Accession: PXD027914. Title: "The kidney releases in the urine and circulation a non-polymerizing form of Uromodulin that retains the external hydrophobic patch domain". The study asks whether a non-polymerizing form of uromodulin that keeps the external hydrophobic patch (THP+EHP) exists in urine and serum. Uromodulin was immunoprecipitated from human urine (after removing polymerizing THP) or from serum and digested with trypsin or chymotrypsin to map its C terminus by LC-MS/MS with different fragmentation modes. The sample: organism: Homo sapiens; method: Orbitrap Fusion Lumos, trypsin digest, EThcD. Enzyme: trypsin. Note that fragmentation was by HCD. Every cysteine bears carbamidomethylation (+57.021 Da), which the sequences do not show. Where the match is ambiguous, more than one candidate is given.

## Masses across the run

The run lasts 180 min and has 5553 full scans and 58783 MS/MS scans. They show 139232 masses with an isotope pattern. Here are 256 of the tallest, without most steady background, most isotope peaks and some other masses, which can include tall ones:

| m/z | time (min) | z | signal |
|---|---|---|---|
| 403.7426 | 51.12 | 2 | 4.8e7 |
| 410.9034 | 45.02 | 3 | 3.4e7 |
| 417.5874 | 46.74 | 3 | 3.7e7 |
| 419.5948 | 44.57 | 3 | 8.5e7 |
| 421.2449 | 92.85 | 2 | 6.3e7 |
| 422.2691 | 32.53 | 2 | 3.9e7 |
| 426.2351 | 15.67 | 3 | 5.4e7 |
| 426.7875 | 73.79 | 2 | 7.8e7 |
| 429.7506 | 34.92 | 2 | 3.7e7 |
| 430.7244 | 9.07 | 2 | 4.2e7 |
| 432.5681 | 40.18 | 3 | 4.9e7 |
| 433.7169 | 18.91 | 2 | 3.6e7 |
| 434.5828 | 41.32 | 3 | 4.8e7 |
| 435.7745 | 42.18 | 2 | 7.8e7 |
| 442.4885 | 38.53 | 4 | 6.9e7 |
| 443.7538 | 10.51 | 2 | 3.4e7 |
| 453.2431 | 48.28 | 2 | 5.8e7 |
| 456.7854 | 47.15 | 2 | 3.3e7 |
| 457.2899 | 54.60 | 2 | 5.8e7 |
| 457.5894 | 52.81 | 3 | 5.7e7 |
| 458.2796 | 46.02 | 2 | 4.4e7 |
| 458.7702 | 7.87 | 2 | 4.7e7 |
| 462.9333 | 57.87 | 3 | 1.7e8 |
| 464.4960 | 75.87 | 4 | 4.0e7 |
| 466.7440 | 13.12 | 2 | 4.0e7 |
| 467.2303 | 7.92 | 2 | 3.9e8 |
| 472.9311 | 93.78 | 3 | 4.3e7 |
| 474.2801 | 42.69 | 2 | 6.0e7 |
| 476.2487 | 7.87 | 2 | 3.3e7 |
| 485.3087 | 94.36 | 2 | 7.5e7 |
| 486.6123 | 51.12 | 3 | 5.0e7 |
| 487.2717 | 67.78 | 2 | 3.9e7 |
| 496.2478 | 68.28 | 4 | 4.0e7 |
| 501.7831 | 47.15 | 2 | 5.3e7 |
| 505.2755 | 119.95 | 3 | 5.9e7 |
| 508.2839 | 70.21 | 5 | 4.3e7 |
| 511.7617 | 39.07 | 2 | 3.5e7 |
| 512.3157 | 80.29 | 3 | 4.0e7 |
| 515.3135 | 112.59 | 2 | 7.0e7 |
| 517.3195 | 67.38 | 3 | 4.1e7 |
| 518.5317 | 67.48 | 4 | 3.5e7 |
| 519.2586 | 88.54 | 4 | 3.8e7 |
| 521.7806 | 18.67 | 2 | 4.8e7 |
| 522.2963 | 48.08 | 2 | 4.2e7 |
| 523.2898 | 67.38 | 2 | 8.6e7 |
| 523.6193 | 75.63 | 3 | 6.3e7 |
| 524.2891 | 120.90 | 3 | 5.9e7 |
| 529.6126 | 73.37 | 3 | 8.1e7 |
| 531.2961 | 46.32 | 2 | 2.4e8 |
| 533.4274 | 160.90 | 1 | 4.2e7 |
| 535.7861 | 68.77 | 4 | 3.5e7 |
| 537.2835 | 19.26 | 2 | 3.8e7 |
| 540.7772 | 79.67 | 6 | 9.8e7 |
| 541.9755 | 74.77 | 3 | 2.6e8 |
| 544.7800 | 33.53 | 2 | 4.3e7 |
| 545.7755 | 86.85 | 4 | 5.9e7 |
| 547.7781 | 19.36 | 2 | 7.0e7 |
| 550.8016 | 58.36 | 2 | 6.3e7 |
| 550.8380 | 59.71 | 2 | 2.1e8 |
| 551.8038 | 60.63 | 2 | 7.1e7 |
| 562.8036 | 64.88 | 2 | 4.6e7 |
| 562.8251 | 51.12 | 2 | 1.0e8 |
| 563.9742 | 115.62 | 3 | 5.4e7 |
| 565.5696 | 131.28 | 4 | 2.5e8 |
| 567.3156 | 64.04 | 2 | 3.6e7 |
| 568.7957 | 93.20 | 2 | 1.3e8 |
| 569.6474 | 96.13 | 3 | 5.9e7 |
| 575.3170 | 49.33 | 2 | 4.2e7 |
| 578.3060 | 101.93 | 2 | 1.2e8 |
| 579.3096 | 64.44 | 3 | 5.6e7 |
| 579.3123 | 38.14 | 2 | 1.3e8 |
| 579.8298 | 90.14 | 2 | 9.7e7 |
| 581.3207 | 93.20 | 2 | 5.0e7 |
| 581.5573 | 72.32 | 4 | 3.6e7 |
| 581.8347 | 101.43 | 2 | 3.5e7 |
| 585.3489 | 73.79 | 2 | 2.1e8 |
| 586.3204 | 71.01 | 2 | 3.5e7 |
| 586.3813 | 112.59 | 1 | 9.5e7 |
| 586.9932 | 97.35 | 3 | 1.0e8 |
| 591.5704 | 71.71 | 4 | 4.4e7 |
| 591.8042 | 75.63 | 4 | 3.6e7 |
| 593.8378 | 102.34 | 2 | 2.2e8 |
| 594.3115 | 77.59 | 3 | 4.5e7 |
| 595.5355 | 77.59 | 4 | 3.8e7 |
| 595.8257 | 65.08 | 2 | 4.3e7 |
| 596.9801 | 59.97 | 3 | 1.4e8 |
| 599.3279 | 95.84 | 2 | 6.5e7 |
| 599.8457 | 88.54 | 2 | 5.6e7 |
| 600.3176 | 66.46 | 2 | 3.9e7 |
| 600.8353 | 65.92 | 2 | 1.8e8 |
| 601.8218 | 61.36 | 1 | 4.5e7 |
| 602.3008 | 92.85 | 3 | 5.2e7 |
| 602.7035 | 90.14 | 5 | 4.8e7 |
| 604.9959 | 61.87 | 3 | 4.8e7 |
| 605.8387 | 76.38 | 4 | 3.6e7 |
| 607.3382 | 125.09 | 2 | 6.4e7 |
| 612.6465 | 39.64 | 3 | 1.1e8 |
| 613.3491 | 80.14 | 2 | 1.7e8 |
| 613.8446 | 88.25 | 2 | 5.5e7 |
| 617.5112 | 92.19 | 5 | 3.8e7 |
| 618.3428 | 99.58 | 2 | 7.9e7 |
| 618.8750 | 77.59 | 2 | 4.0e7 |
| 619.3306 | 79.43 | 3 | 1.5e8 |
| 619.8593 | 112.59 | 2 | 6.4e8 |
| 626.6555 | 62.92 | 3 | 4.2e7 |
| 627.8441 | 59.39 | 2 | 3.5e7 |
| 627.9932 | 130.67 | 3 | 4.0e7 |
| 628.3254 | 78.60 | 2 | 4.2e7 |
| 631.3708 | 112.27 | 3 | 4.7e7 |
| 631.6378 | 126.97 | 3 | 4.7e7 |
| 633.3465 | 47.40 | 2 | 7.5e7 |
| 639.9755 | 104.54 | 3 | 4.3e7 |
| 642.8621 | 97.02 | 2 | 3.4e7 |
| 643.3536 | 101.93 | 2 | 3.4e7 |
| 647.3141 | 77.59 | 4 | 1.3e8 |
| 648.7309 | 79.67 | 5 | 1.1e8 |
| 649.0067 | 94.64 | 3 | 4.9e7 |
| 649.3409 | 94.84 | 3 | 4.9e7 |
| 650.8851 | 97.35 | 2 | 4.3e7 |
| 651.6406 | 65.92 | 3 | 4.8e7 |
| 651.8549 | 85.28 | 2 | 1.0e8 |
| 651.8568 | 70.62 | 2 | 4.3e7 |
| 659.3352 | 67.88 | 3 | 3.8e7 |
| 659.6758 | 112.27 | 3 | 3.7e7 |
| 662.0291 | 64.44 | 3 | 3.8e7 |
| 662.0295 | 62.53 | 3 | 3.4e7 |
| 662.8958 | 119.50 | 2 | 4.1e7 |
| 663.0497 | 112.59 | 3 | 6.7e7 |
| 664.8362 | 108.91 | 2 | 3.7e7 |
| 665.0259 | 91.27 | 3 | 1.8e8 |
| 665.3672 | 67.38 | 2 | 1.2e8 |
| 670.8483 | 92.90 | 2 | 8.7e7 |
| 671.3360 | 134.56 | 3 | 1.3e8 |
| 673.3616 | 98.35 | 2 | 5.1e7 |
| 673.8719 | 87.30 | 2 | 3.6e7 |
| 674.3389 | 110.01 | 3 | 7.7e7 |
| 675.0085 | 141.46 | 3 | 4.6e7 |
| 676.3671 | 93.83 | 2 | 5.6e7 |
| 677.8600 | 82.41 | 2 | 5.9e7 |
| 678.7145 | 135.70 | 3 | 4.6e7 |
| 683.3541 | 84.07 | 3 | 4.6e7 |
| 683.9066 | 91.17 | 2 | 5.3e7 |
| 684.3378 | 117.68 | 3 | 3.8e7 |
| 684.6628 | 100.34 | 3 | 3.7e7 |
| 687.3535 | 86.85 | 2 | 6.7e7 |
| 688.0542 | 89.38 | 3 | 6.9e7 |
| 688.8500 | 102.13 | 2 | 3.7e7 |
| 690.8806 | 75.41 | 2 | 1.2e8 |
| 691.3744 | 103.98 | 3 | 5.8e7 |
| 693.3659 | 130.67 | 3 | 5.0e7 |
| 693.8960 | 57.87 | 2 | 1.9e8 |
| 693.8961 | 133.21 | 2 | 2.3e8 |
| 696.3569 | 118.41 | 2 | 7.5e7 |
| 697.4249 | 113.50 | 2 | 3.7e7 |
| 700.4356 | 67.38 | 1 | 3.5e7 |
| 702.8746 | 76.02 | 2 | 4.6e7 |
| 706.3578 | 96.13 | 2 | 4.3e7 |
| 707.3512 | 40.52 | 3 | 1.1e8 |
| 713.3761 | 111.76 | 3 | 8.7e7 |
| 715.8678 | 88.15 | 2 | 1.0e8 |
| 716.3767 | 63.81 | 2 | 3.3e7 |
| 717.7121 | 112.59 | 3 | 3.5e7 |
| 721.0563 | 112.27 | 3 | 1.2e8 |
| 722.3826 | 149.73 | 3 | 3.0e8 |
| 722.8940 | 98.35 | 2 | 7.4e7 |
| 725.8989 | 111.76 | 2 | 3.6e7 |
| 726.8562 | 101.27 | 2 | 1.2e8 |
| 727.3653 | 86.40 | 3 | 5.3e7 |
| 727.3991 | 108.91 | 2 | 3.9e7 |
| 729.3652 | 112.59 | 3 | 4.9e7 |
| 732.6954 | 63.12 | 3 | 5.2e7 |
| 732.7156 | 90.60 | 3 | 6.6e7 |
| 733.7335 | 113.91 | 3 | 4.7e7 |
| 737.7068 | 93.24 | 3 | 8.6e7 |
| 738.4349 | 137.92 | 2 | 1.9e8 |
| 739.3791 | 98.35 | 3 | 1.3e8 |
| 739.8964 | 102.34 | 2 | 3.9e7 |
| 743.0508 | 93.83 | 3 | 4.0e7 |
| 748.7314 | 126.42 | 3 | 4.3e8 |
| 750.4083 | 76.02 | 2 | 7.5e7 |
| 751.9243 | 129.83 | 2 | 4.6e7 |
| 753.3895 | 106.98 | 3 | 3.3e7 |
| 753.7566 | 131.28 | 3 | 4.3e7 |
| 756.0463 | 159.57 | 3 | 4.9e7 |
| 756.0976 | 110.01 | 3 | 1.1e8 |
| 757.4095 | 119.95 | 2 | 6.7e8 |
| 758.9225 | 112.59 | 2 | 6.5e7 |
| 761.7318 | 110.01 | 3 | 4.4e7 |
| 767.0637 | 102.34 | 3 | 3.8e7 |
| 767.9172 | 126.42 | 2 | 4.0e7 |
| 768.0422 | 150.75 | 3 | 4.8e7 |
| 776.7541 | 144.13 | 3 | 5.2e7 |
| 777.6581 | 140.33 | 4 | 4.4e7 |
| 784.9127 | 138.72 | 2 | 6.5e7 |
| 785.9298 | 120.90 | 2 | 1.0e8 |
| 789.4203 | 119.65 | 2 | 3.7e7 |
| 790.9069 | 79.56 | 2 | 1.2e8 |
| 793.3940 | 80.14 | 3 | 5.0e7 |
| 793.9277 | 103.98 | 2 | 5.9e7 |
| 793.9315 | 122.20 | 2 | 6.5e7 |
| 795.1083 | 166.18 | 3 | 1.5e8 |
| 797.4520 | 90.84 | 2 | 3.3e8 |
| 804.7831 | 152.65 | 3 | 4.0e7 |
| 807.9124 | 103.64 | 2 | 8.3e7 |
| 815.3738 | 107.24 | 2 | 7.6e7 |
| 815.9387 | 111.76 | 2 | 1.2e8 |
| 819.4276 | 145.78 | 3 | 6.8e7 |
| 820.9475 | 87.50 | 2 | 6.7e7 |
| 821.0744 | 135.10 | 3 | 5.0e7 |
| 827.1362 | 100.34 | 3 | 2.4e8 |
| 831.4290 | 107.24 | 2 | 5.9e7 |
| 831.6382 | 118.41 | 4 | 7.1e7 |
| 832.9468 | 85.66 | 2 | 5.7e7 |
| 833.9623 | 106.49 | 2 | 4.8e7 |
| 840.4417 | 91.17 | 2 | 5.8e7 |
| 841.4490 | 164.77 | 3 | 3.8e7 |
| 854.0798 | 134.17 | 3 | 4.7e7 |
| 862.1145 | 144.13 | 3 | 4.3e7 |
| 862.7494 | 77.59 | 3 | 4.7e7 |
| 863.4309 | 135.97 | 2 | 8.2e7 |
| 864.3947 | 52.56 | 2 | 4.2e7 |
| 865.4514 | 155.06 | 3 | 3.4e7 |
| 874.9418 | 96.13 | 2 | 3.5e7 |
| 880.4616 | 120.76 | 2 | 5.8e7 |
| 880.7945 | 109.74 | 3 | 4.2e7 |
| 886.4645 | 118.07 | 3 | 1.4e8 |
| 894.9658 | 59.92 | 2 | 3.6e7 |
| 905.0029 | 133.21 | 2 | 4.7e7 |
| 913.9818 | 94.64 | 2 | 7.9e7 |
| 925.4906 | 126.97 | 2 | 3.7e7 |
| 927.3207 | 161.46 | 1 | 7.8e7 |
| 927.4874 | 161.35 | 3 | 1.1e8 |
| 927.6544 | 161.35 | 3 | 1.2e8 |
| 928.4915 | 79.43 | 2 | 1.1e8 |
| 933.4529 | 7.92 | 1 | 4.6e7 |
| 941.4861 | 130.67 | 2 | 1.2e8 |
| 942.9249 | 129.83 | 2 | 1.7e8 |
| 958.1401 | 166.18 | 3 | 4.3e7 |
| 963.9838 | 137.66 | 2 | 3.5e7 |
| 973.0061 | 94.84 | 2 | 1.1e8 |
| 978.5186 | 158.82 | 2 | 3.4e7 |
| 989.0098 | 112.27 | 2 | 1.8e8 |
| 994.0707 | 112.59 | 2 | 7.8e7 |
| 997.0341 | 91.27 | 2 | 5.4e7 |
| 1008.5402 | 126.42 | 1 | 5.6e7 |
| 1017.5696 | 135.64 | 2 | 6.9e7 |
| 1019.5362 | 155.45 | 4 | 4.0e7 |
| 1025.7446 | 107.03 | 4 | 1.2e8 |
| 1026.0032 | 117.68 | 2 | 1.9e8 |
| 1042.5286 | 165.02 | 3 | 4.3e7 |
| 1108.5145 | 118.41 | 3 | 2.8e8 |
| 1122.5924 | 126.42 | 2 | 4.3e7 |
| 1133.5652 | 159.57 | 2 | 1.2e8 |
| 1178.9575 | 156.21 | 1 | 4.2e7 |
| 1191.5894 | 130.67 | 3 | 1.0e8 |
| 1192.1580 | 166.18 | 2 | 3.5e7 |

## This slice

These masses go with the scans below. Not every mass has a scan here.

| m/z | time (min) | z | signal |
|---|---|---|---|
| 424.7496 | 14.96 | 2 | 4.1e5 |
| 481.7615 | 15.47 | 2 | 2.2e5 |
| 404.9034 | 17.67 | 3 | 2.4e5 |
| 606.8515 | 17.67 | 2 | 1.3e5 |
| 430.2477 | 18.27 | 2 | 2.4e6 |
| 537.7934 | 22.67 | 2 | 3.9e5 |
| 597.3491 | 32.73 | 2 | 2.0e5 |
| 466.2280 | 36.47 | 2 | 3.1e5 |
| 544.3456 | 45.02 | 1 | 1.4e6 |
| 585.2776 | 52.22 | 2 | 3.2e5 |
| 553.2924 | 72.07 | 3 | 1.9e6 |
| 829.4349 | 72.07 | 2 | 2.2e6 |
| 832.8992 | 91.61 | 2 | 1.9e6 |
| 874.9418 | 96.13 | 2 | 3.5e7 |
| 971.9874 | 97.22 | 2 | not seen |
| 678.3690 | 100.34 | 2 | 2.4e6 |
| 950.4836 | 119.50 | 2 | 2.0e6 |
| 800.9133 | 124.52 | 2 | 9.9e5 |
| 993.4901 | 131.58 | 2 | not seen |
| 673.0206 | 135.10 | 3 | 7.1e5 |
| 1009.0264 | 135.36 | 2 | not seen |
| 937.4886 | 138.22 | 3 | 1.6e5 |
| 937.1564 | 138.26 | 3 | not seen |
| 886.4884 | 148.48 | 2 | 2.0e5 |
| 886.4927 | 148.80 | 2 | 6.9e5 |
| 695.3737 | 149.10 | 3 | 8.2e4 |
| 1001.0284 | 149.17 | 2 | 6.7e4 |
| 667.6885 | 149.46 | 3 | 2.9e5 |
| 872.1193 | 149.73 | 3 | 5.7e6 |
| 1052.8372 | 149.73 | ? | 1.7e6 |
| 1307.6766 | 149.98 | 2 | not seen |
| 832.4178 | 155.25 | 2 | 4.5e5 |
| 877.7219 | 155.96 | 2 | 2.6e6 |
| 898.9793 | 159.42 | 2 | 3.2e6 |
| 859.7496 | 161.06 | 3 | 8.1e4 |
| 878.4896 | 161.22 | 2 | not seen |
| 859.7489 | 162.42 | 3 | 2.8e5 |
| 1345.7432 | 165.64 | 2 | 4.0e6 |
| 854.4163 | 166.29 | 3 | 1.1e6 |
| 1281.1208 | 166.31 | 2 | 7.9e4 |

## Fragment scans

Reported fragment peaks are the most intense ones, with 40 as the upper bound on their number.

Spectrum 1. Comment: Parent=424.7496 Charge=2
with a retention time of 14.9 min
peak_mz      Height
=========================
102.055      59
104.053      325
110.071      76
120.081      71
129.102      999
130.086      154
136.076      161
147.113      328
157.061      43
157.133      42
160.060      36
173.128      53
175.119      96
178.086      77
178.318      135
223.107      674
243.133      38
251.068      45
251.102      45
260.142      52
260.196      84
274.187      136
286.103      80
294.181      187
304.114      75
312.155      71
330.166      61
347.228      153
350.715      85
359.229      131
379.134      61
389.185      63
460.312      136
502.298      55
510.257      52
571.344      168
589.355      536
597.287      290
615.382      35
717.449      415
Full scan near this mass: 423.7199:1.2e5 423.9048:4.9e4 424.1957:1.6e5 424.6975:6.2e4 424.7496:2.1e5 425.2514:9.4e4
Proposed peptide: MKELSLK (0.99)
Fragment assignments:
129.102 y1-H2O
589.355 y5
717.449 y6
147.113 y1
104.053 Imm-M
571.344 y5-H2O
130.086 y1-NH3
347.228 y3
460.312 y4
359.229 y6^2
350.715 y6-NH3^2
260.196 y2
312.155 ELS-H2O internal
389.185 b3
330.166 ELS internal
102.055 Imm-E
260.142 b2
243.133 EL internal

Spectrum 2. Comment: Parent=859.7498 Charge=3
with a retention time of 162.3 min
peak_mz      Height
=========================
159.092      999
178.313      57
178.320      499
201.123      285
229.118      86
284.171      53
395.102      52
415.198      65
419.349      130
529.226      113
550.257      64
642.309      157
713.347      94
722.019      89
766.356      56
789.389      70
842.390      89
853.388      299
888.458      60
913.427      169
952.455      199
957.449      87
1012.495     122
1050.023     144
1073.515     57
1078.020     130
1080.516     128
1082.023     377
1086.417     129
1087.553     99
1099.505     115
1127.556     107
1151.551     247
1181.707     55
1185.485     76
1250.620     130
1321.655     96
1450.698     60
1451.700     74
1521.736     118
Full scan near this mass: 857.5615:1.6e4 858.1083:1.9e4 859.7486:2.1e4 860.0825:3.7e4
Proposed peptide: DIWPSSQEIAEAVAQVSTSM(ox)FHK (0.99)
Fragment assignments:
159.092 Imm-W
1082.023 y20^2
853.388 y7
201.123 a2
1151.551 y10
952.455 y8
642.309 PSSQEI internal
1050.023 y20-CH4SO^2
1250.620 y11
1080.516 y9
1521.736 y14
529.226 PSSQE internal
1087.553 y10-CH4SO
1321.655 y12
229.118 b2
1451.700 y13 M+1
789.389 y7-CH4SO
415.198 b3
888.458 y8-CH4SO
1450.698 y13
1073.515 y20-NH3^2
766.356 y6
284.171 y2

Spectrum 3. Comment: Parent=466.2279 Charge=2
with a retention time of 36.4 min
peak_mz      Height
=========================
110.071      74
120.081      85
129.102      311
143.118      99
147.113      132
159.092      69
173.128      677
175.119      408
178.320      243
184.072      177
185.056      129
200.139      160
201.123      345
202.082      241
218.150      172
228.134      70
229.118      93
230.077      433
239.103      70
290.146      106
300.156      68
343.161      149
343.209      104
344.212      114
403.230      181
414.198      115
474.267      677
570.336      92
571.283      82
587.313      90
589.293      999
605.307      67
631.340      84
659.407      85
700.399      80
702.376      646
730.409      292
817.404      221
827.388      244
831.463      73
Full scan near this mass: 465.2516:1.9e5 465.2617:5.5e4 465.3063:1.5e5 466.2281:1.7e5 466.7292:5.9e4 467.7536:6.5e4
Proposed peptide: NDLDALDR (0.98)
Fragment assignments:
589.293 y5
474.267 y4
702.376 y6
230.077 b2
175.119 y1
201.123 DL-CO internal
202.082 a2
817.404 y7
403.230 y3
343.161 b3
290.146 y2
229.118 DL internal
571.283 y5-H2O
300.156 LDA internal

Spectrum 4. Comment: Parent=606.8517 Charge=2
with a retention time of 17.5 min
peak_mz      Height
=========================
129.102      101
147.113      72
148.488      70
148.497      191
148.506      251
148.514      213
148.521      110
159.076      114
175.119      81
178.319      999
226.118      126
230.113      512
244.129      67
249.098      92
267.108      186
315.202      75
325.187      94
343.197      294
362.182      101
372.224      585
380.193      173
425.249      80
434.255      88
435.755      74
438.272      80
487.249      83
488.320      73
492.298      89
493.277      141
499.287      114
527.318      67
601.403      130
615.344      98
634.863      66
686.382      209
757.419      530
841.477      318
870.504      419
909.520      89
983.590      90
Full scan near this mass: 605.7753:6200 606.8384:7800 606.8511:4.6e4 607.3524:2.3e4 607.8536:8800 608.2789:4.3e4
Proposed peptide: SAALLAAKDPQK (0.99)
Fragment assignments:
372.224 y3
757.419 y7
230.113 b3
870.504 y8
841.477 b9
343.197 b4
686.382 y6
226.118 PQ internal
159.076 b2
129.102 y1-H2O
615.344 y5
325.187 b4-H2O
983.590 y9
492.298 y9^2
487.249 y4
438.272 b5-H2O
315.202 a4
435.755 y8^2
147.113 y1
527.318 b6
244.129 KD internal

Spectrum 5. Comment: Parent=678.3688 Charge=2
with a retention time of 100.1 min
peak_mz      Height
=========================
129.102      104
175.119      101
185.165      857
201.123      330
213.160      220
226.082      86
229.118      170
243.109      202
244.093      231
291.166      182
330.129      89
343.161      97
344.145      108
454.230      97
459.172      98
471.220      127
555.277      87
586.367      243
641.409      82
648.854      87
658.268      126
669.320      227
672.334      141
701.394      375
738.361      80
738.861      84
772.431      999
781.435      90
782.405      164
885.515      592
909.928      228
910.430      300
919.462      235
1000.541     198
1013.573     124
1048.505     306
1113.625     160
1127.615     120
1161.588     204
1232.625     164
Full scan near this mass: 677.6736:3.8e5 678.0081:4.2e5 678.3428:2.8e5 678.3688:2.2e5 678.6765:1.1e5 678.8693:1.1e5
Proposed peptide: DINQLADANLLR (0.99)
Fragment assignments:
772.431 y7
885.515 y8
701.394 y6
201.123 a2
586.367 y5
229.118 b2
471.220 b4
1013.573 y9
1127.615 y10
175.119 y1
343.161 b3
Further peaks fit a co-eluting peptide: IVDDLDQAIEHINTYGSK [z=3] - b2 213.160, y3 291.166, y4 454.230, y5 555.277, y6 669.320, y7 782.405, y8 919.462, y9 1048.505, y10 1161.588, y11 1232.625

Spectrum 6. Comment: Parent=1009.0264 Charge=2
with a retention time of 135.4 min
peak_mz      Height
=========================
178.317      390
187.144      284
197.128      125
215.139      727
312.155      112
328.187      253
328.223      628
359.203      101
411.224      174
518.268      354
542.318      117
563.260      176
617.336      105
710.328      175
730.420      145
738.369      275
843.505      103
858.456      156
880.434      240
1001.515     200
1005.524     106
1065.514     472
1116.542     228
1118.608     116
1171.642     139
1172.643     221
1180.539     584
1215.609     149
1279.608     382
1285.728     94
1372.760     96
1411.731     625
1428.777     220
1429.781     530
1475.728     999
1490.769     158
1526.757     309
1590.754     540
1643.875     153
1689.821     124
Proposed peptide: TLLVDPVVDGQGLFGM(ox)SPR (0.99)
Fragment assignments:
1475.728 y14
215.139 b2
328.223 b3
1411.731 y14-CH4SO
1180.539 y11
1590.754 y15
1065.514 y10
1279.608 y12
1526.757 y15-CH4SO
187.144 a2
738.369 y14^2
328.187 LVD internal
880.434 y8
1116.542 y11-CH4SO
1001.515 y10-CH4SO
563.260 y5
710.328 y6
411.224 VDPV internal
1215.609 y12-CH4SO
197.128 b2-H2O
1689.821 y16
542.318 b5
312.155 VDP internal
359.203 y3
Further peaks fit a co-eluting peptide: LADEVGDTVLFPVSEAIDK [z=2] - y8 858.456, y9 1005.524, y10 1118.608, y14 1490.769

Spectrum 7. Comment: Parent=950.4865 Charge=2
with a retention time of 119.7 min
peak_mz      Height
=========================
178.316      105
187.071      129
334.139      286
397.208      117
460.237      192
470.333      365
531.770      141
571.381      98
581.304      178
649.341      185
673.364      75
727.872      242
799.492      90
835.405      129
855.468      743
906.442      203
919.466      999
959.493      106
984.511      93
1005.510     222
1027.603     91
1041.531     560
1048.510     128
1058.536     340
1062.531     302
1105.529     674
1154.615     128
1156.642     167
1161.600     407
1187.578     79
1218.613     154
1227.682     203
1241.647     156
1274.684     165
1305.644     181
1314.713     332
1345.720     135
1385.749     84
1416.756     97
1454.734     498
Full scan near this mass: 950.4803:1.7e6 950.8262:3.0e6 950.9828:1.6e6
Proposed peptide: VDADNASAEDIDLTPLLK (0.90)
Fragment assignments:
470.333 y4
1314.713 y12
1227.682 y11
649.341 y12-NH3^2
1156.642 y10
571.381 y5
1027.603 y9
799.492 y7
1385.749 y13
Further peaks fit a co-eluting peptide: GHQVNIGEAVGVIAAQSIGEPGTQLTM(ox)R [z=3] - b8 835.405, b9 906.442, y8 919.466, b10 1005.510, y9 1048.510, b11 1062.531, y10 1105.529, b12 1161.600, y11 1218.613, b13 1274.684, y12 1305.644, b14 1345.720, b15 1416.756

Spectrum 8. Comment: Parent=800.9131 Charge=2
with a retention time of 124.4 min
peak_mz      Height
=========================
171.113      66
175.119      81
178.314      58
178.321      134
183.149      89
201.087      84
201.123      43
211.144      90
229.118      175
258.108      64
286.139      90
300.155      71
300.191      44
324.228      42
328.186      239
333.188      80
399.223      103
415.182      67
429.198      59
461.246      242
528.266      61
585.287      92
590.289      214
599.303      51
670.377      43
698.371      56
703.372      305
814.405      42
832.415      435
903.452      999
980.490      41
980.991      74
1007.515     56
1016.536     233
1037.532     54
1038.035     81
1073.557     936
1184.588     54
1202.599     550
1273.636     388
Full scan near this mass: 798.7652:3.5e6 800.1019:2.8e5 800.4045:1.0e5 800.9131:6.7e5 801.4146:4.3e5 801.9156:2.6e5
Proposed peptide: LDVAEGLAELEGASAR (0.90) / LDVAEGLAELEGSAAR (0.05)
Another sequence also explains some of the peaks.
Fragment assignments for the first candidate:
903.452 y9
1073.557 y11
1202.599 y12
832.415 y8
1273.636 y13
703.372 y7
461.246 y5
328.186 b3
1016.536 y10
590.289 y6
229.118 b2
399.223 b4
585.287 b6
286.139 DVA internal
201.087 AE internal
175.119 y1
333.188 y3
300.155 VAE internal
415.182 DVAE internal
171.113 VA internal
258.108 AEG internal
528.266 b5
429.198 ELEG internal
698.371 b7
1184.588 y12-H2O
300.191 a3
670.377 a7
201.123 a2
814.405 y8-H2O

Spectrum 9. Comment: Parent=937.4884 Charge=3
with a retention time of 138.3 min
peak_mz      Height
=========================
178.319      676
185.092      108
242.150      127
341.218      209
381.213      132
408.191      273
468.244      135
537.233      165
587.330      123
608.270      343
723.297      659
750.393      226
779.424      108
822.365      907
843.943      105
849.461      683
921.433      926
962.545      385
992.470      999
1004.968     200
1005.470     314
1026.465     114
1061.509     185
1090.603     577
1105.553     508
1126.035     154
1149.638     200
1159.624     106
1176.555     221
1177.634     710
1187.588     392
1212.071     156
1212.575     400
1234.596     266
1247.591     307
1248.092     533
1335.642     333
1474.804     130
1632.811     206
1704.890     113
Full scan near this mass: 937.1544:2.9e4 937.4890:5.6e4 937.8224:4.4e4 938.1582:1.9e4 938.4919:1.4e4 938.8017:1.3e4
Proposed peptide: SRPVFYVLQSPSLTELAVVDAECTK at M+1 (0.99)
Fragment assignments:
992.470 y9
921.433 y8
822.365 y7
1177.634 b10
849.461 b7
723.297 y6
1090.603 b9
1105.553 y10
962.545 b8
608.270 y5
1335.642 y12
408.191 y3
1234.596 y11
750.393 b6
341.218 VLQ internal
1632.811 y15
1149.638 a10
537.233 y4
1474.804 b13
242.150 LQ internal
587.330 b5
1704.890 b15
779.424 b14-H2O^2
185.092 SP internal
1159.624 b10-H2O
843.943 b15-H2O^2

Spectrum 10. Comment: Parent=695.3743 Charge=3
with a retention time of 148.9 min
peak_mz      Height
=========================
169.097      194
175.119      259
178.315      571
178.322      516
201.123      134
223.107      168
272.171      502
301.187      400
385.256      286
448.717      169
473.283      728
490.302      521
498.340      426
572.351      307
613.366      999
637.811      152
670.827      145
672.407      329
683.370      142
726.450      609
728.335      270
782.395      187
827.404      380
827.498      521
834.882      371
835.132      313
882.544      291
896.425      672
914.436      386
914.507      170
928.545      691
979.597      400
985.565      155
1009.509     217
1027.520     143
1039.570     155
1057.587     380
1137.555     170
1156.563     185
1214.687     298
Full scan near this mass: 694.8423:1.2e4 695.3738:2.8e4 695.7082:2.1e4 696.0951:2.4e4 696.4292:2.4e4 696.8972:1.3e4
Proposed peptide: NLHTFDVSLETTLDLLPR (0.99)
Fragment assignments:
613.366 y5
928.545 y8
896.425 b8-H2O
726.450 y6
827.498 y7
272.171 y2
498.340 y4
914.436 b8
1057.587 y9
827.404 b7
385.256 y3
728.335 b6
175.119 y1
1009.509 b9-H2O
1156.563 b10
448.717 b8-H2O^2
1039.570 y9-H2O
670.827 b12-H2O^2
1027.520 b9
201.123 SL internal

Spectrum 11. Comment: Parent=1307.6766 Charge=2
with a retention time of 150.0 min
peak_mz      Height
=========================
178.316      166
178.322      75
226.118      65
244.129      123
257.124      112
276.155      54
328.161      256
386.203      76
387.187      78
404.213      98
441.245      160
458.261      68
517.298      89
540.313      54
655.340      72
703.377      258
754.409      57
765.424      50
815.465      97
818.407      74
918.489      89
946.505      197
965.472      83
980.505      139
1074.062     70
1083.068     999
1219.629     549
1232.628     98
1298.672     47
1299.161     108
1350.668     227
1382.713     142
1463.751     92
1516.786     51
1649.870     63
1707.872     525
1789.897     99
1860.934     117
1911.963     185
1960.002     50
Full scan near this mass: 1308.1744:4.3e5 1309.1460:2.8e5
Proposed peptide: GAQAIVDVASWQRPAVFDWLQEK (0.99)
Fragment assignments:
703.377 y5
328.161 b4
1911.963 b18
441.245 b5
1382.713 b13
980.505 y16^2
1860.934 y15
257.124 b3
1299.161 parent-NH3^2
1789.897 y14
1232.628 y10
404.213 y3
517.298 y4
965.472 y7
387.187 y3-NH3
386.203 y3-H2O
818.407 y6
655.340 b7
1649.870 b16
754.409 b8
540.313 b6
276.155 y2
1516.786 y12
1960.002 y16
1298.672 parent-H2O^2

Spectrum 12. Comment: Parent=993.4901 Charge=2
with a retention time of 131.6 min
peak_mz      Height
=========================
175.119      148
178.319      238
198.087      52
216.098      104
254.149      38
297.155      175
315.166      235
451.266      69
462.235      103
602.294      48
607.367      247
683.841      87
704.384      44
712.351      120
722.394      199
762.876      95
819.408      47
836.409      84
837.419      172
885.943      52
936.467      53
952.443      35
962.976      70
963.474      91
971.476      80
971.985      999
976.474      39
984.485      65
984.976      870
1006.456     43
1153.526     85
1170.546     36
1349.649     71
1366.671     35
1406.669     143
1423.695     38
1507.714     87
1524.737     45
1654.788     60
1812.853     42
Proposed peptide: (carb)-ATVFTGPVFADDDRLYR (0.85)
Fragment assignments:
984.976 parent-NH3^2
607.367 y4
315.166 b3
722.394 y5
297.155 b3-H2O
837.419 y6
175.119 y1
1406.669 y12-NH3
712.351 y12^2
216.098 b2
462.235 b4
762.876 y13^2
683.841 y11^2
1507.714 y13-NH3
1153.526 y9-NH3
836.409 y14^2
1349.649 y11-NH3
451.266 y3
984.485 parent-H2O^2
1654.788 y14-NH3
936.467 y16^2
885.943 y15^2
198.087 b2-H2O
602.294 b6-H2O
819.408 y6-H2O
1524.737 y13
704.384 y5-H2O
1006.456 y8-NH3
254.149 GPV internal
1423.695 y12
1170.546 y9
1366.671 y11
952.443 y7

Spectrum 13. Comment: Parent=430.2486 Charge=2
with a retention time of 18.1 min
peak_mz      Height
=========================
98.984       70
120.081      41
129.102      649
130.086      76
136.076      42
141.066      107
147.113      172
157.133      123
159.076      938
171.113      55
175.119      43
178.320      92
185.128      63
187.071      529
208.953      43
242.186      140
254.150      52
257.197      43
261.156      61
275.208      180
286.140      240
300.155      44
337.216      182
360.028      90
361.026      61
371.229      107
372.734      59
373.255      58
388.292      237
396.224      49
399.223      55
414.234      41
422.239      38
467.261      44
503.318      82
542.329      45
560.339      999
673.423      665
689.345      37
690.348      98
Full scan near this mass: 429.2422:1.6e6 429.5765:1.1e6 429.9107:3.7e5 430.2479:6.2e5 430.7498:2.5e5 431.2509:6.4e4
Proposed peptide: DALGDLKK (0.99)
Fragment assignments:
560.339 y5
159.076 a2
673.423 y6
129.102 y1-H2O
187.071 b2
286.140 LGD internal
388.292 y3
337.216 y6^2
275.208 y2
147.113 y1
242.186 LK internal
157.133 AL-CO internal
503.318 y4
130.086 y1-NH3
185.128 AL internal
372.734 y7^2
171.113 LG internal
399.223 LGDL internal
542.329 y5-H2O
300.155 b3
257.197 y2-H2O
414.234 GDLK internal

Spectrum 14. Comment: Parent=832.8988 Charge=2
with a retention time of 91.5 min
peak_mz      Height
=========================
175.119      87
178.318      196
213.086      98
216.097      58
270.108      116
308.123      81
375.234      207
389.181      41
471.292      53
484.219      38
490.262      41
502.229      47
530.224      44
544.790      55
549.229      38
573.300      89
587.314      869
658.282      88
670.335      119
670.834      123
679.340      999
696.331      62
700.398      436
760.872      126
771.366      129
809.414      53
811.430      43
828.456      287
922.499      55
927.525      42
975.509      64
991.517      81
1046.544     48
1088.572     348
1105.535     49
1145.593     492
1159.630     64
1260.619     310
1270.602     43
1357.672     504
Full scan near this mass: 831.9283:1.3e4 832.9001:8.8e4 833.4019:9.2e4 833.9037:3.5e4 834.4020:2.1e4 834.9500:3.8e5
Proposed peptide: SGYPDGPYQLPDSLR (0.99)
Fragment assignments:
679.340 y12^2
587.314 y5
1357.672 y12
1145.593 y10
700.398 y6
1088.572 y9
1260.619 y11
828.456 y7
375.234 y3
760.872 y13^2
670.834 y12-H2O^2 M+1
670.335 y12-H2O^2
270.108 PDG internal
213.086 PD internal
573.300 y10^2
658.282 PDGPYQ internal
175.119 y1
308.123 b3
991.517 y8
544.790 y9^2
530.224 PDGPY internal
811.430 y7-NH3
389.181 PYQ internal
490.262 y4

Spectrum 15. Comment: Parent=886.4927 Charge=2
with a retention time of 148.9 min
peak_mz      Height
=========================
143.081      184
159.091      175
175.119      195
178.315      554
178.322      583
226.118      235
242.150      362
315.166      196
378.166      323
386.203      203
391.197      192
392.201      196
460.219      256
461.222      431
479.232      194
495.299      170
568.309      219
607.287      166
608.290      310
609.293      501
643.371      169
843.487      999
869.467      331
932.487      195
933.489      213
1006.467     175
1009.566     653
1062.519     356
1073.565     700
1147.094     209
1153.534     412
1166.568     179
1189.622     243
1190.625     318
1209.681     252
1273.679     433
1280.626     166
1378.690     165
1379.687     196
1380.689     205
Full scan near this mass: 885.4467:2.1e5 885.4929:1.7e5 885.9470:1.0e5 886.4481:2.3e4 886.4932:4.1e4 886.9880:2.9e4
Proposed peptide: AVGSALSLM(ox)PNALTALAR (0.45) / SLNALSLPM(ox)ILALDER (0.35)
Another sequence also explains some of the peaks.
Fragment assignments for the first candidate:
568.309 b7-H2O
386.203 b5
315.166 b4
175.119 y1

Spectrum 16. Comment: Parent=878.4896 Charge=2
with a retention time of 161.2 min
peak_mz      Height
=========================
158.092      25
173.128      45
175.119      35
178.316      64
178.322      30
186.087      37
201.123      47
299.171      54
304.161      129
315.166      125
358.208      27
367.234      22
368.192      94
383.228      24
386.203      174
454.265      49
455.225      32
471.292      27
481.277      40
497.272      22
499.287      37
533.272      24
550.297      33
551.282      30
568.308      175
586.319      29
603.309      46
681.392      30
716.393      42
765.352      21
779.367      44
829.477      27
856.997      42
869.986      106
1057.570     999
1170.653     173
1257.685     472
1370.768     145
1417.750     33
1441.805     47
Proposed peptide: SLNALSLPMILALDER (0.99)
Fragment assignments:
1057.570 y9
1257.685 y11
568.308 b6-H2O
386.203 b4
1170.653 y10
1370.768 y12
304.161 y2
315.166 b3
368.192 b4-H2O
299.171 LNA internal
201.123 b2
1441.805 y13
603.309 y5
173.128 a2
716.393 y6
481.277 b5-H2O
186.087 NA internal
499.287 b5
175.119 y1
681.392 b7-H2O
586.319 b6
829.477 y7
358.208 a4
471.292 a5
158.092 y1-NH3

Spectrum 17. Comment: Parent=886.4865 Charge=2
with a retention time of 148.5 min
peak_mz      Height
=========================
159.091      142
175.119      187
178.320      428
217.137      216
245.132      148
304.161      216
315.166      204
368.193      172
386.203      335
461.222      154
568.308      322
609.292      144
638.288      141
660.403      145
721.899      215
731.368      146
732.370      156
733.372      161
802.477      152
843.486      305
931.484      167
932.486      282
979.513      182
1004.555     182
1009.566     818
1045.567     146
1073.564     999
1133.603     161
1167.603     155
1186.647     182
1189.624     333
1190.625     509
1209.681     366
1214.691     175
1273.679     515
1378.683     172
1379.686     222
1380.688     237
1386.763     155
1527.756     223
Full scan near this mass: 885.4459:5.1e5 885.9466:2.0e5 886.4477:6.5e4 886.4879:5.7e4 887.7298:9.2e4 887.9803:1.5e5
Compared with scan 16, the neutral mass is about 15.99 Da heavier. Recurring here: that scan's b3, b4, y1 and y2. Shifted by that mass: scan 16's y9 to 1073.564, y10 to 1186.647, y11 to 1273.679, y12 to 1386.763.
Proposed peptide: SLNALSLPM(ox)ILALDER (0.90)
Fragment assignments:
1073.564 y9
1009.566 y9-CH4SO
1273.679 y11
1209.681 y11-CH4SO
386.203 b4
568.308 b6-H2O
304.161 y2
315.166 b3
175.119 y1
1186.647 y10
368.193 b4-H2O
1386.763 y12

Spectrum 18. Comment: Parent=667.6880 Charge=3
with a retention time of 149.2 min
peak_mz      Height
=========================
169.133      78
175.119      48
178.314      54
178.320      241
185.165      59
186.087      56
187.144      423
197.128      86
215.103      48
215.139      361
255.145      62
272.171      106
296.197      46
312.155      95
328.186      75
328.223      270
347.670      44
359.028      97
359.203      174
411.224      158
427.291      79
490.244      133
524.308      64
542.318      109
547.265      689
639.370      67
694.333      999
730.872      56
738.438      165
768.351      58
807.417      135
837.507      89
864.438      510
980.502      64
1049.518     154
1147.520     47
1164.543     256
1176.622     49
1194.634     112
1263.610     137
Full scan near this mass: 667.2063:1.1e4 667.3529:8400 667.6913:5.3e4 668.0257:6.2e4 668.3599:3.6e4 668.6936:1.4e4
Against scan 6, this peptide measures about 16.00 Da lighter. The peaks in common include scan 6's b2, b3, b5 and y3. Moved by the same mass: that scan's y5 to 547.265, y6 to 694.333, y8 to 864.438, y10 to 1049.518, y11 to 1164.543.
Proposed peptide: TLLVDPVVDGQGLFGMSPR (0.99)
Fragment assignments:
694.333 y6
547.265 y5
864.438 y8
187.144 a2
215.139 b2
328.223 b3
1164.543 y11
359.203 y3
738.438 b7
411.224 VDPV internal
1049.518 y10
1263.610 y12
807.417 y7
490.244 y4
1194.634 b12
542.318 b5
272.171 y2
312.155 VDP internal
837.507 b8
197.128 b2-H2O
427.291 b4
328.186 LVD internal
639.370 b6
524.308 b5-H2O
255.145 y2-NH3
186.087 GQ internal
1176.622 b12-H2O
175.119 y1
215.103 VD internal
1147.520 y11-NH3
296.197 PVV internal
347.670 y6^2

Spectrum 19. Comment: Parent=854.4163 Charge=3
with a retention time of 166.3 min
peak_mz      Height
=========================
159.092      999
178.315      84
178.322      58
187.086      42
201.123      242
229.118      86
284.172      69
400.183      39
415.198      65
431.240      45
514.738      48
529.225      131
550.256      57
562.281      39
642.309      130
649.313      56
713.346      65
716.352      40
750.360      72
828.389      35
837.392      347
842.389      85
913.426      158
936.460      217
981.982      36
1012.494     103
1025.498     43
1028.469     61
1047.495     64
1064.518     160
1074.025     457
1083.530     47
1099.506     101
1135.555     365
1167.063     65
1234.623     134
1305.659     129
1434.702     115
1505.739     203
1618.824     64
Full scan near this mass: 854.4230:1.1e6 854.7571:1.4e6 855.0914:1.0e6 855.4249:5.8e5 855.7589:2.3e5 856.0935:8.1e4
Against scan 2, this peptide measures about 16.00 Da lighter. The peaks in common include that scan's b2, b3 and y2. Shifted by that mass: scan 2's y6 to 750.360, y7 to 837.392, y8 to 936.460, y9 to 1064.518, y10 to 1135.555.
Proposed peptide: DIWPSSQEIAEAVAQVSTSMFHK (0.99)
Fragment assignments:
159.092 Imm-W
1074.025 y20^2
1135.555 y10
837.392 y7
201.123 a2
936.460 y8
1505.739 y14
1064.518 y9
1234.623 y11
529.225 PSSQE internal
642.309 PSSQEI internal
1305.659 y12
1434.702 y13
229.118 b2
750.360 y6
284.172 y2
415.198 b3
1167.063 y21^2
1618.824 y15
1047.495 y9-NH3
649.313 y5
431.240 y3
1025.498 y19^2
716.352 y20^3
400.183 PSSQ internal
562.281 y4
981.982 y18^2

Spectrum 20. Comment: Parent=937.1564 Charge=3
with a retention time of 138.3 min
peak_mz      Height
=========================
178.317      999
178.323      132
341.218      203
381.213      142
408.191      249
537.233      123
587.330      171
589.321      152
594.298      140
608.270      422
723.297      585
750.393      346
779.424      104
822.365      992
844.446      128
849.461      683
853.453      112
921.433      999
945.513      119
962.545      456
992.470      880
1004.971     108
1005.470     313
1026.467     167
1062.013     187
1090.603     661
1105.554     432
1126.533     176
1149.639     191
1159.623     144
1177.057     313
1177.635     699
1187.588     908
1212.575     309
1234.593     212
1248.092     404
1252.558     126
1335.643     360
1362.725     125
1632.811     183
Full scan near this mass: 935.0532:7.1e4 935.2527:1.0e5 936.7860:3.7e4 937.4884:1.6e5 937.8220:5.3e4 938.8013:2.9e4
Proposed peptide: SRPVFYVLQSPSLTELAVVDAECTK (0.99)
Fragment assignments:
921.433 y8
822.365 y7
992.470 y9
1177.635 b10
849.461 b7
1090.603 b9
723.297 y6
962.545 b8
1105.554 y10
608.270 y5
1335.643 y12
750.393 b6
408.191 y3
1234.593 y11
341.218 VLQ internal
1149.639 a10
1632.811 y15
587.330 b5
589.321 b10^2
1159.623 b10-H2O
537.233 y4
945.513 b8-NH3
779.424 b14-H2O^2

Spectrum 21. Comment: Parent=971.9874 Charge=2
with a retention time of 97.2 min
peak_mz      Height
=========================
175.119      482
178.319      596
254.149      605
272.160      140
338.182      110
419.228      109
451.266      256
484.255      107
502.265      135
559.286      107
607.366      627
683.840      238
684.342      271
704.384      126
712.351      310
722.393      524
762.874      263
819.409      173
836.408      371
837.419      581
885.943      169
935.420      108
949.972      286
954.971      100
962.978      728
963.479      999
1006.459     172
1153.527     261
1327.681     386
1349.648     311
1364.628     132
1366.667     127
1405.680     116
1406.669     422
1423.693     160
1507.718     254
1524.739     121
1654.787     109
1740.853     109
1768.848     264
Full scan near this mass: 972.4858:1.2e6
Against scan 12, this peptide measures about 43.01 Da lighter. Shared peaks include that scan's y11, y11^2, y12, y12^2, y13, y13^2, y14^2 and y15^2. Moved by the same mass: scan 12's b3 to 272.160, b4 to 419.228.
Proposed peptide: ATVFTGPVFADDDRLYR (0.99)
Fragment assignments:
963.479 parent-NH3^2
962.978 parent-H2O^2
607.366 y4
254.149 b3-H2O
837.419 y6
722.393 y5
175.119 y1
1406.669 y12-NH3
836.408 y14^2
1349.648 y11-NH3
712.351 y12^2
684.342 y11^2 M+1
1768.848 b16
762.874 y13^2
1153.527 y9-NH3
451.266 y3
1507.718 y13-NH3
683.840 y11^2
819.409 y6-H2O
1006.459 y8-NH3
885.943 y15^2
1423.693 y12
272.160 b3
502.265 b5-H2O
1366.667 y11
704.384 y5-H2O
1524.739 y13
1405.680 y12-H2O
338.182 y2
419.228 b4
1654.787 y14-NH3
1740.853 a16
935.420 y7-NH3
559.286 b6-H2O

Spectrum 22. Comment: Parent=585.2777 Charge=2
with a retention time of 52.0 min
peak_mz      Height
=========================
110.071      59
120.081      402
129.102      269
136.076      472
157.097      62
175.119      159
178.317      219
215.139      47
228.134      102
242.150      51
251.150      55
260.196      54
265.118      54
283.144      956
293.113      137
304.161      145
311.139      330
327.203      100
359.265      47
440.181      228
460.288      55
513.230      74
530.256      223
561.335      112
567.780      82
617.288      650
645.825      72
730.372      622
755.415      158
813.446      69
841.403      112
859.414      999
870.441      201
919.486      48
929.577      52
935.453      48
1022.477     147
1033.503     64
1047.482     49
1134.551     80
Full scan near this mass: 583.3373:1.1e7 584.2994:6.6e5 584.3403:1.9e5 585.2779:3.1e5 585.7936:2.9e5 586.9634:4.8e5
Proposed peptide: FYEISPEER (0.99)
Fragment assignments:
859.414 y7
283.144 a2
617.288 y5
730.372 y6
136.076 Imm-Y
120.081 Imm-F
311.139 b2
440.181 b3
530.256 y4
175.119 y1
1022.477 y8
304.161 y2
293.113 YE internal
841.403 y7-H2O
513.230 y4-NH3
265.118 YE-CO internal

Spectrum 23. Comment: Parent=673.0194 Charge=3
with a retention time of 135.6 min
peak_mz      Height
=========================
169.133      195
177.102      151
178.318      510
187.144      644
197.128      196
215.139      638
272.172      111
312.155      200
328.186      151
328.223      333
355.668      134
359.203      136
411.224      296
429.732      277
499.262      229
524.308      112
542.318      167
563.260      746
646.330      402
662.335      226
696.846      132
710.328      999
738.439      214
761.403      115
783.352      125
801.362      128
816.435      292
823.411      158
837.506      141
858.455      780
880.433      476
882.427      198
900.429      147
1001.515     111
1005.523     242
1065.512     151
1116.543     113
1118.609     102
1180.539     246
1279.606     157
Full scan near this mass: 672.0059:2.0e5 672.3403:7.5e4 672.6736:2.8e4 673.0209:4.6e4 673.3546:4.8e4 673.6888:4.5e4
The same neutral mass as scan 6, at another charge and at about the same time. Shared peaks include that scan's b5, y3, y5, y6, y8, y10, y11 and y12.
Proposed peptide: TLLVDPVVDGQGLFGM(ox)SPR (0.99)
Fragment assignments:
710.328 y6
563.260 y5
187.144 a2
215.139 b2
880.433 y8
646.330 y6-CH4SO
328.223 b3
411.224 VDPV internal
816.435 y8-CH4SO
1180.539 y11
499.262 y5-CH4SO
738.439 b7
312.155 VDP internal
197.128 b2-H2O
542.318 b5
823.411 y7
1279.606 y12
328.186 LVD internal
1065.512 y10
837.506 b8
359.203 y3
355.668 y6^2
1116.543 y11-CH4SO
524.308 b5-H2O
1001.515 y10-CH4SO
272.172 y2

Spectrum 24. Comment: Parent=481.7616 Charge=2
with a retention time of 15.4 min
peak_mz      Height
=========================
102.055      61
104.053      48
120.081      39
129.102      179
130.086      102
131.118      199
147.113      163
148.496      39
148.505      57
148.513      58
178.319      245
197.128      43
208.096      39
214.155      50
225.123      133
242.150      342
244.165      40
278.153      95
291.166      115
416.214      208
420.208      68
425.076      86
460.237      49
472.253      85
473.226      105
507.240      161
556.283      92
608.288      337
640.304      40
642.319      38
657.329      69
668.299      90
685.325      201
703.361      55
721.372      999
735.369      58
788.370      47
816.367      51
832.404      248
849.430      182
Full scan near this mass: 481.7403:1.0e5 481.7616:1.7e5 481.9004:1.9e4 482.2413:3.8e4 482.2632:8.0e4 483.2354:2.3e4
Proposed peptide: IQLTSEGSK (0.99)
Fragment assignments:
721.372 y7
242.150 b2
608.288 y6
832.404 y8-NH3
416.214 y8-H2O^2
849.430 y8
129.102 y1-H2O
147.113 y1
507.240 y5
225.123 b2-NH3
291.166 y3
130.086 y1-NH3
420.208 y4
102.055 Imm-E
703.361 y7-H2O
214.155 a2

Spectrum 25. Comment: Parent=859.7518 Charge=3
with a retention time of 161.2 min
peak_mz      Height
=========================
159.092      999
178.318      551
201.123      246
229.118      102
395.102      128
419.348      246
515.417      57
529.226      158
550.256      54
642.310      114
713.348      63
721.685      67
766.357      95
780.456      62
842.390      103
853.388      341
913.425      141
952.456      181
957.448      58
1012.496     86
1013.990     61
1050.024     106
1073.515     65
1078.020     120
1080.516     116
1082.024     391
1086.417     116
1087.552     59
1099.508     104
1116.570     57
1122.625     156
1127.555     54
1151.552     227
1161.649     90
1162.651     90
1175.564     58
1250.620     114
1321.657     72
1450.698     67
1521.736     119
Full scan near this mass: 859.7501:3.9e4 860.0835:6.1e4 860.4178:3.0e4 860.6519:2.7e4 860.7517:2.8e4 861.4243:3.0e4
The same precursor as scan 2. Recurring here: scan 2's y8, y9, y10, y11, y12, y13, y14 and y20^2.
Proposed peptide: DIWPSSQEIAEAVAQVSTSM(ox)FHK (0.99)
Fragment assignments:
159.092 Imm-W
1082.024 y20^2
853.388 y7
201.123 a2
1151.552 y10
952.456 y8
529.226 PSSQE internal
1521.736 y14
1080.516 y9
1250.620 y11
642.310 PSSQEI internal
1050.024 y20-CH4SO^2
229.118 b2
766.357 y6
1321.657 y12
1450.698 y13
721.685 y20^3
1073.515 y20-NH3^2
1087.552 y10-CH4SO

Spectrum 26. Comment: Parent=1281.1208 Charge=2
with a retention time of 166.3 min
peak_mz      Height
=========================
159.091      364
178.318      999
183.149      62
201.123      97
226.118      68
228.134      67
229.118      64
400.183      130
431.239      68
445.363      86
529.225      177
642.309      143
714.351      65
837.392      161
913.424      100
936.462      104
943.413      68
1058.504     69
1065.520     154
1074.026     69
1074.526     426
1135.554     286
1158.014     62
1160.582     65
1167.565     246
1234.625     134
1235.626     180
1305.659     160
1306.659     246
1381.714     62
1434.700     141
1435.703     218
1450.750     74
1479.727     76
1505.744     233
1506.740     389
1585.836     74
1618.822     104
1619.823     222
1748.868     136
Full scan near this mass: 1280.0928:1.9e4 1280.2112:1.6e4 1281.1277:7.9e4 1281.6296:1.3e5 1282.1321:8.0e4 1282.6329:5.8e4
Same neutral mass as scan 19, at another charge and at about the same time. The peaks in common include that scan's y8, y10, y11, y12, y13, y14, y15 and y20^2.
Proposed peptide: DIWPSSQEIAEAVAQVSTSMFHK (0.99)
Fragment assignments:
1506.740 y14 M+1
159.091 Imm-W
1135.554 y10
1306.659 y12 M+1
1505.744 y14
1435.703 y13 M+1
1235.626 y11 M+1
529.225 PSSQE internal
837.392 y7
1305.659 y12
1065.520 y20-NH3^2
642.309 PSSQEI internal
1434.700 y13
1234.625 y11
400.183 PSSQ internal
1618.822 y15
936.462 y8
201.123 a2
1074.026 y20^2
943.413 b8
431.239 y3
229.118 b2

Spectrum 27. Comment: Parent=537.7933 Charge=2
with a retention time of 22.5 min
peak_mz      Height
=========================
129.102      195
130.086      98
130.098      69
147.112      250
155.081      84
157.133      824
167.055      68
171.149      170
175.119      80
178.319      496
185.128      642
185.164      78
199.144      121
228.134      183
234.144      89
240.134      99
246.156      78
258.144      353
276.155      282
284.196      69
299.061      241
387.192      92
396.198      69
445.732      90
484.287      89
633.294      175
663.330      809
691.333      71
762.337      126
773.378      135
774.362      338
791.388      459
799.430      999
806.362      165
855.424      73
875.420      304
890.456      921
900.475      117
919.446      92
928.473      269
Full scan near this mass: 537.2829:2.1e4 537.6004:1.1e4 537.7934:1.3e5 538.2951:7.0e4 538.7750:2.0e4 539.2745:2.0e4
Proposed peptide: AIVQSNDLSK (0.99)
Fragment assignments:
890.456 y8
157.133 a2
663.330 y6
185.128 b2
791.388 y7
774.362 y7-NH3
928.473 b9
147.112 y1
129.102 y1-H2O
228.134 VQ internal
773.378 y7-H2O
900.475 a9
130.086 y1-NH3
387.192 y7-H2O^2
445.732 y8^2
234.144 y2
396.198 y7^2
284.196 b3

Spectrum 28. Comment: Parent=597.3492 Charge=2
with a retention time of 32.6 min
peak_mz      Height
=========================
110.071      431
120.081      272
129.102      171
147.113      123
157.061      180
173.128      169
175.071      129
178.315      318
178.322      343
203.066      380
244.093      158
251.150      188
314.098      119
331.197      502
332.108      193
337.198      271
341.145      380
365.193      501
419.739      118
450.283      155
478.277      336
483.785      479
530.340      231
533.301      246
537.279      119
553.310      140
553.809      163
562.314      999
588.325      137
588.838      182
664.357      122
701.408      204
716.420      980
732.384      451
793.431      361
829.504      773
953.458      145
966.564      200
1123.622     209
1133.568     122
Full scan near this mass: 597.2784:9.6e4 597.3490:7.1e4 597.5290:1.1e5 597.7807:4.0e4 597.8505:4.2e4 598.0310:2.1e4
Proposed peptide: GGIHLWINRK (0.99)
Fragment assignments:
716.420 y5
829.504 y6
365.193 b4
483.785 y7^2
110.071 Imm-H
478.277 b5
337.198 a4
530.340 y4
966.564 y7
588.838 parent-NH3^2
129.102 y1-H2O
450.283 a5
147.113 y1
664.357 b6

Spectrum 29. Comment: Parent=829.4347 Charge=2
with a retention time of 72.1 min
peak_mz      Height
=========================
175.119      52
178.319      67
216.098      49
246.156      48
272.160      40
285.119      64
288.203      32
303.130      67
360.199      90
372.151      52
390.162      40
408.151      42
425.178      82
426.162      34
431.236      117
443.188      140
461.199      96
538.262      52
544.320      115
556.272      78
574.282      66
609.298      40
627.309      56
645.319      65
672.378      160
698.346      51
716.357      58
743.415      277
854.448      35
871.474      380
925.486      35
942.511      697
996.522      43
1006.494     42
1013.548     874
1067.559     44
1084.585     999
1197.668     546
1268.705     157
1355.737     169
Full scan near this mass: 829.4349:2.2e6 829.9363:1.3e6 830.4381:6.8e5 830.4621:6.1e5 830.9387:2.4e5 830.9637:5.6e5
Proposed peptide: SSQSALAAAQAQLANAR (0.99)
Fragment assignments:
1084.585 y11
1013.548 y10
942.511 y9
1197.668 y12
871.474 y8
743.415 y7
1355.737 y14
672.378 y6
1268.705 y13
443.188 b5-H2O
431.236 y4
544.320 y5
461.199 b5
360.199 y3
556.272 b6-H2O
303.130 b3
574.282 b6
645.319 b7
285.119 b3-H2O
716.357 b8
627.309 b7-H2O
372.151 b4-H2O
175.119 y1
698.346 b8-H2O
216.098 SQ internal
246.156 y2
1067.559 y11-NH3
996.522 y10-NH3
390.162 b4
272.160 SAL internal
925.486 y9-NH3
854.448 y8-NH3

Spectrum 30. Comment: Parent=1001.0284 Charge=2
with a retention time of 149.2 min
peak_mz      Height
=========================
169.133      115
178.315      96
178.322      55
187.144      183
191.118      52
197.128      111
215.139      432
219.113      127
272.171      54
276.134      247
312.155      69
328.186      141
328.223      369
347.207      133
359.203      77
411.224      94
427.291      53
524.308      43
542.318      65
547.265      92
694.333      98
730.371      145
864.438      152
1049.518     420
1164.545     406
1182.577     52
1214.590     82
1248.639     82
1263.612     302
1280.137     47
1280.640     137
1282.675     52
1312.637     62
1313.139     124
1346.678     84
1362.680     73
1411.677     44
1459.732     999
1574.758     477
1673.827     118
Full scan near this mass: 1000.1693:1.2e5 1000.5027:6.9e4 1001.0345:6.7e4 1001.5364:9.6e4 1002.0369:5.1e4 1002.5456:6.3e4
Same neutral mass as scan 18, at another charge and at about the same time. Recurring here: scan 18's y2, y3, y5, y6, y8, y10, y11 and y12.
Proposed peptide: TLLVDPVVDGQGLFGMSPR (0.99)
Fragment assignments:
1459.732 y14
1574.758 y15
215.139 b2
1049.518 y10
1164.545 y11
328.223 b3
1263.612 y12
187.144 a2
864.438 y8
730.371 y14^2
328.186 LVD internal
1673.827 y16
197.128 b2-H2O
694.333 y6
411.224 VDPV internal
547.265 y5
359.203 y3
1362.680 y13
312.155 VDP internal
542.318 b5
272.171 y2
427.291 b4
524.308 b5-H2O

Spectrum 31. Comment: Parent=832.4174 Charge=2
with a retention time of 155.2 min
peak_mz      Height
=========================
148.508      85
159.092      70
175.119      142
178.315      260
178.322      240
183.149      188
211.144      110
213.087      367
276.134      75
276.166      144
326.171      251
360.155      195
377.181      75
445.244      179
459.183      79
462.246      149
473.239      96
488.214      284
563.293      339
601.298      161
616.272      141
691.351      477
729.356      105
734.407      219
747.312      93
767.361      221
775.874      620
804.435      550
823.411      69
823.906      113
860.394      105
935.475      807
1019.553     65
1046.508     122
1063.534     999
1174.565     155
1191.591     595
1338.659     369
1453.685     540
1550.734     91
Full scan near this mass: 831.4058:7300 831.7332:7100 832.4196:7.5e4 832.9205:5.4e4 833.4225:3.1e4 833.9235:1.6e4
Proposed peptide: LPDFQQMLQTWTR (0.99)
Fragment assignments:
1063.534 y8
935.475 y7
775.874 y12^2
1191.591 y9
804.435 y6
1453.685 y11
691.351 y5
1338.659 y10
213.087 PD internal
563.293 y4
488.214 PDFQ internal
326.171 b3
767.361 y12-NH3^2
360.155 PDF internal
183.149 a2
445.244 a4
601.298 b5
1174.565 y9-NH3
462.246 y3
276.166 y2
175.119 y1
616.272 PDFQQ internal
1046.508 y8-NH3
823.906 parent-NH3^2
211.144 b2
729.356 b6
860.394 b7
473.239 b4
747.312 PDFQQM internal
1550.734 y12
276.134 FQ internal
159.092 Imm-W
823.411 parent-H2O^2

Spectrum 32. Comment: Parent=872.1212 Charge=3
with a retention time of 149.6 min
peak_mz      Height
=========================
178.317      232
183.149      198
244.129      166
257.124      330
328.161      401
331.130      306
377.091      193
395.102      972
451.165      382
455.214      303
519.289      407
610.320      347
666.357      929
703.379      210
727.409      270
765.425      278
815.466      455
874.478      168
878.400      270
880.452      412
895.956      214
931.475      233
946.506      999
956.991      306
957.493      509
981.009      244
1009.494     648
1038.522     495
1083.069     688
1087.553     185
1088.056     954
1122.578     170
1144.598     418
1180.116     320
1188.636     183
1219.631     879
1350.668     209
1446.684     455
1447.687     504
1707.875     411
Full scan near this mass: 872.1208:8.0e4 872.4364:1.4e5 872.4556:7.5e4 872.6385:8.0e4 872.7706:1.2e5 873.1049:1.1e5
The same neutral mass as scan 11, in a different charge state and at about the same time. Recurring here: scan 11's b3, b4 and y5.
Proposed peptide: GAQAIVDVASWQRPAVFDWLQEK (0.60)
Fragment assignments:
328.161 b4
257.124 b3
703.379 y5
1087.553 y18^2

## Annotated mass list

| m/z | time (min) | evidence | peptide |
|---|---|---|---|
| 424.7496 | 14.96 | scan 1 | MKELSLK |
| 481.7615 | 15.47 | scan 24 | IQLTSEGSK |
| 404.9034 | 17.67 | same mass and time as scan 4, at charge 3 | SAALLAAKDPQK |
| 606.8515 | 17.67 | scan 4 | SAALLAAKDPQK |
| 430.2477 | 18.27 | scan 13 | DALGDLKK |
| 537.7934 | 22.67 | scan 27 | AIVQSNDLSK |
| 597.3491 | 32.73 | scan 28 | GGIHLWINRK |
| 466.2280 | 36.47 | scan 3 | NDLDALDR |
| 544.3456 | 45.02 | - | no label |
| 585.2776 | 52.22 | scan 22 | FYEISPEER |
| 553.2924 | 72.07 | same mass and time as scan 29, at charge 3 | SSQSALAAAQAQLANAR |
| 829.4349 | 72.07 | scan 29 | SSQSALAAAQAQLANAR |
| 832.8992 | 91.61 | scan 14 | SGYPDGPYQLPDSLR |
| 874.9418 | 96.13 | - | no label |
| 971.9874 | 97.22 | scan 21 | ATVFTGPVFADDDRLYR |
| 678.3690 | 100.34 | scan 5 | DINQLADANLLR |
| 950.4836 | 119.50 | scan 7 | VDADNASAEDIDLTPLLK |
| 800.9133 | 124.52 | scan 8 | LDVAEGLAELEGASAR |
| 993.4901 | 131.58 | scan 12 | (carb)-ATVFTGPVFADDDRLYR |
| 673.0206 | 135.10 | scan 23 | TLLVDPVVDGQGLFGM(ox)SPR |
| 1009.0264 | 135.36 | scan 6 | TLLVDPVVDGQGLFGM(ox)SPR |
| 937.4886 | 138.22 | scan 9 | SRPVFYVLQSPSLTELAVVDAECTK at M+1 |
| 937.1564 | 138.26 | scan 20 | SRPVFYVLQSPSLTELAVVDAECTK |
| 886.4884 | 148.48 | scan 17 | SLNALSLPM(ox)ILALDER |
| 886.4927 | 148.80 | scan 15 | AVGSALSLM(ox)PNALTALAR (only a guess) |
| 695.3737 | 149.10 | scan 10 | NLHTFDVSLETTLDLLPR |
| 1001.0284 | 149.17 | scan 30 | TLLVDPVVDGQGLFGMSPR |
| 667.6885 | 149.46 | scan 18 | TLLVDPVVDGQGLFGMSPR |
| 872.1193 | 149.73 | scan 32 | GAQAIVDVASWQRPAVFDWLQEK (uncertain) |
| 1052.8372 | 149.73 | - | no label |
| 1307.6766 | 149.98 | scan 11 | GAQAIVDVASWQRPAVFDWLQEK |
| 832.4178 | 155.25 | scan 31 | LPDFQQMLQTWTR |
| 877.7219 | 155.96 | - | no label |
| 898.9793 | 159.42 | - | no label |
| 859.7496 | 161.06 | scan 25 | DIWPSSQEIAEAVAQVSTSM(ox)FHK |
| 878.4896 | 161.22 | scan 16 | SLNALSLPMILALDER |
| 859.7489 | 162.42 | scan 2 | DIWPSSQEIAEAVAQVSTSM(ox)FHK |
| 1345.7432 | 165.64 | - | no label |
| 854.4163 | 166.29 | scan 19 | DIWPSSQEIAEAVAQVSTSMFHK |
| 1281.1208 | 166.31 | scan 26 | DIWPSSQEIAEAVAQVSTSMFHK |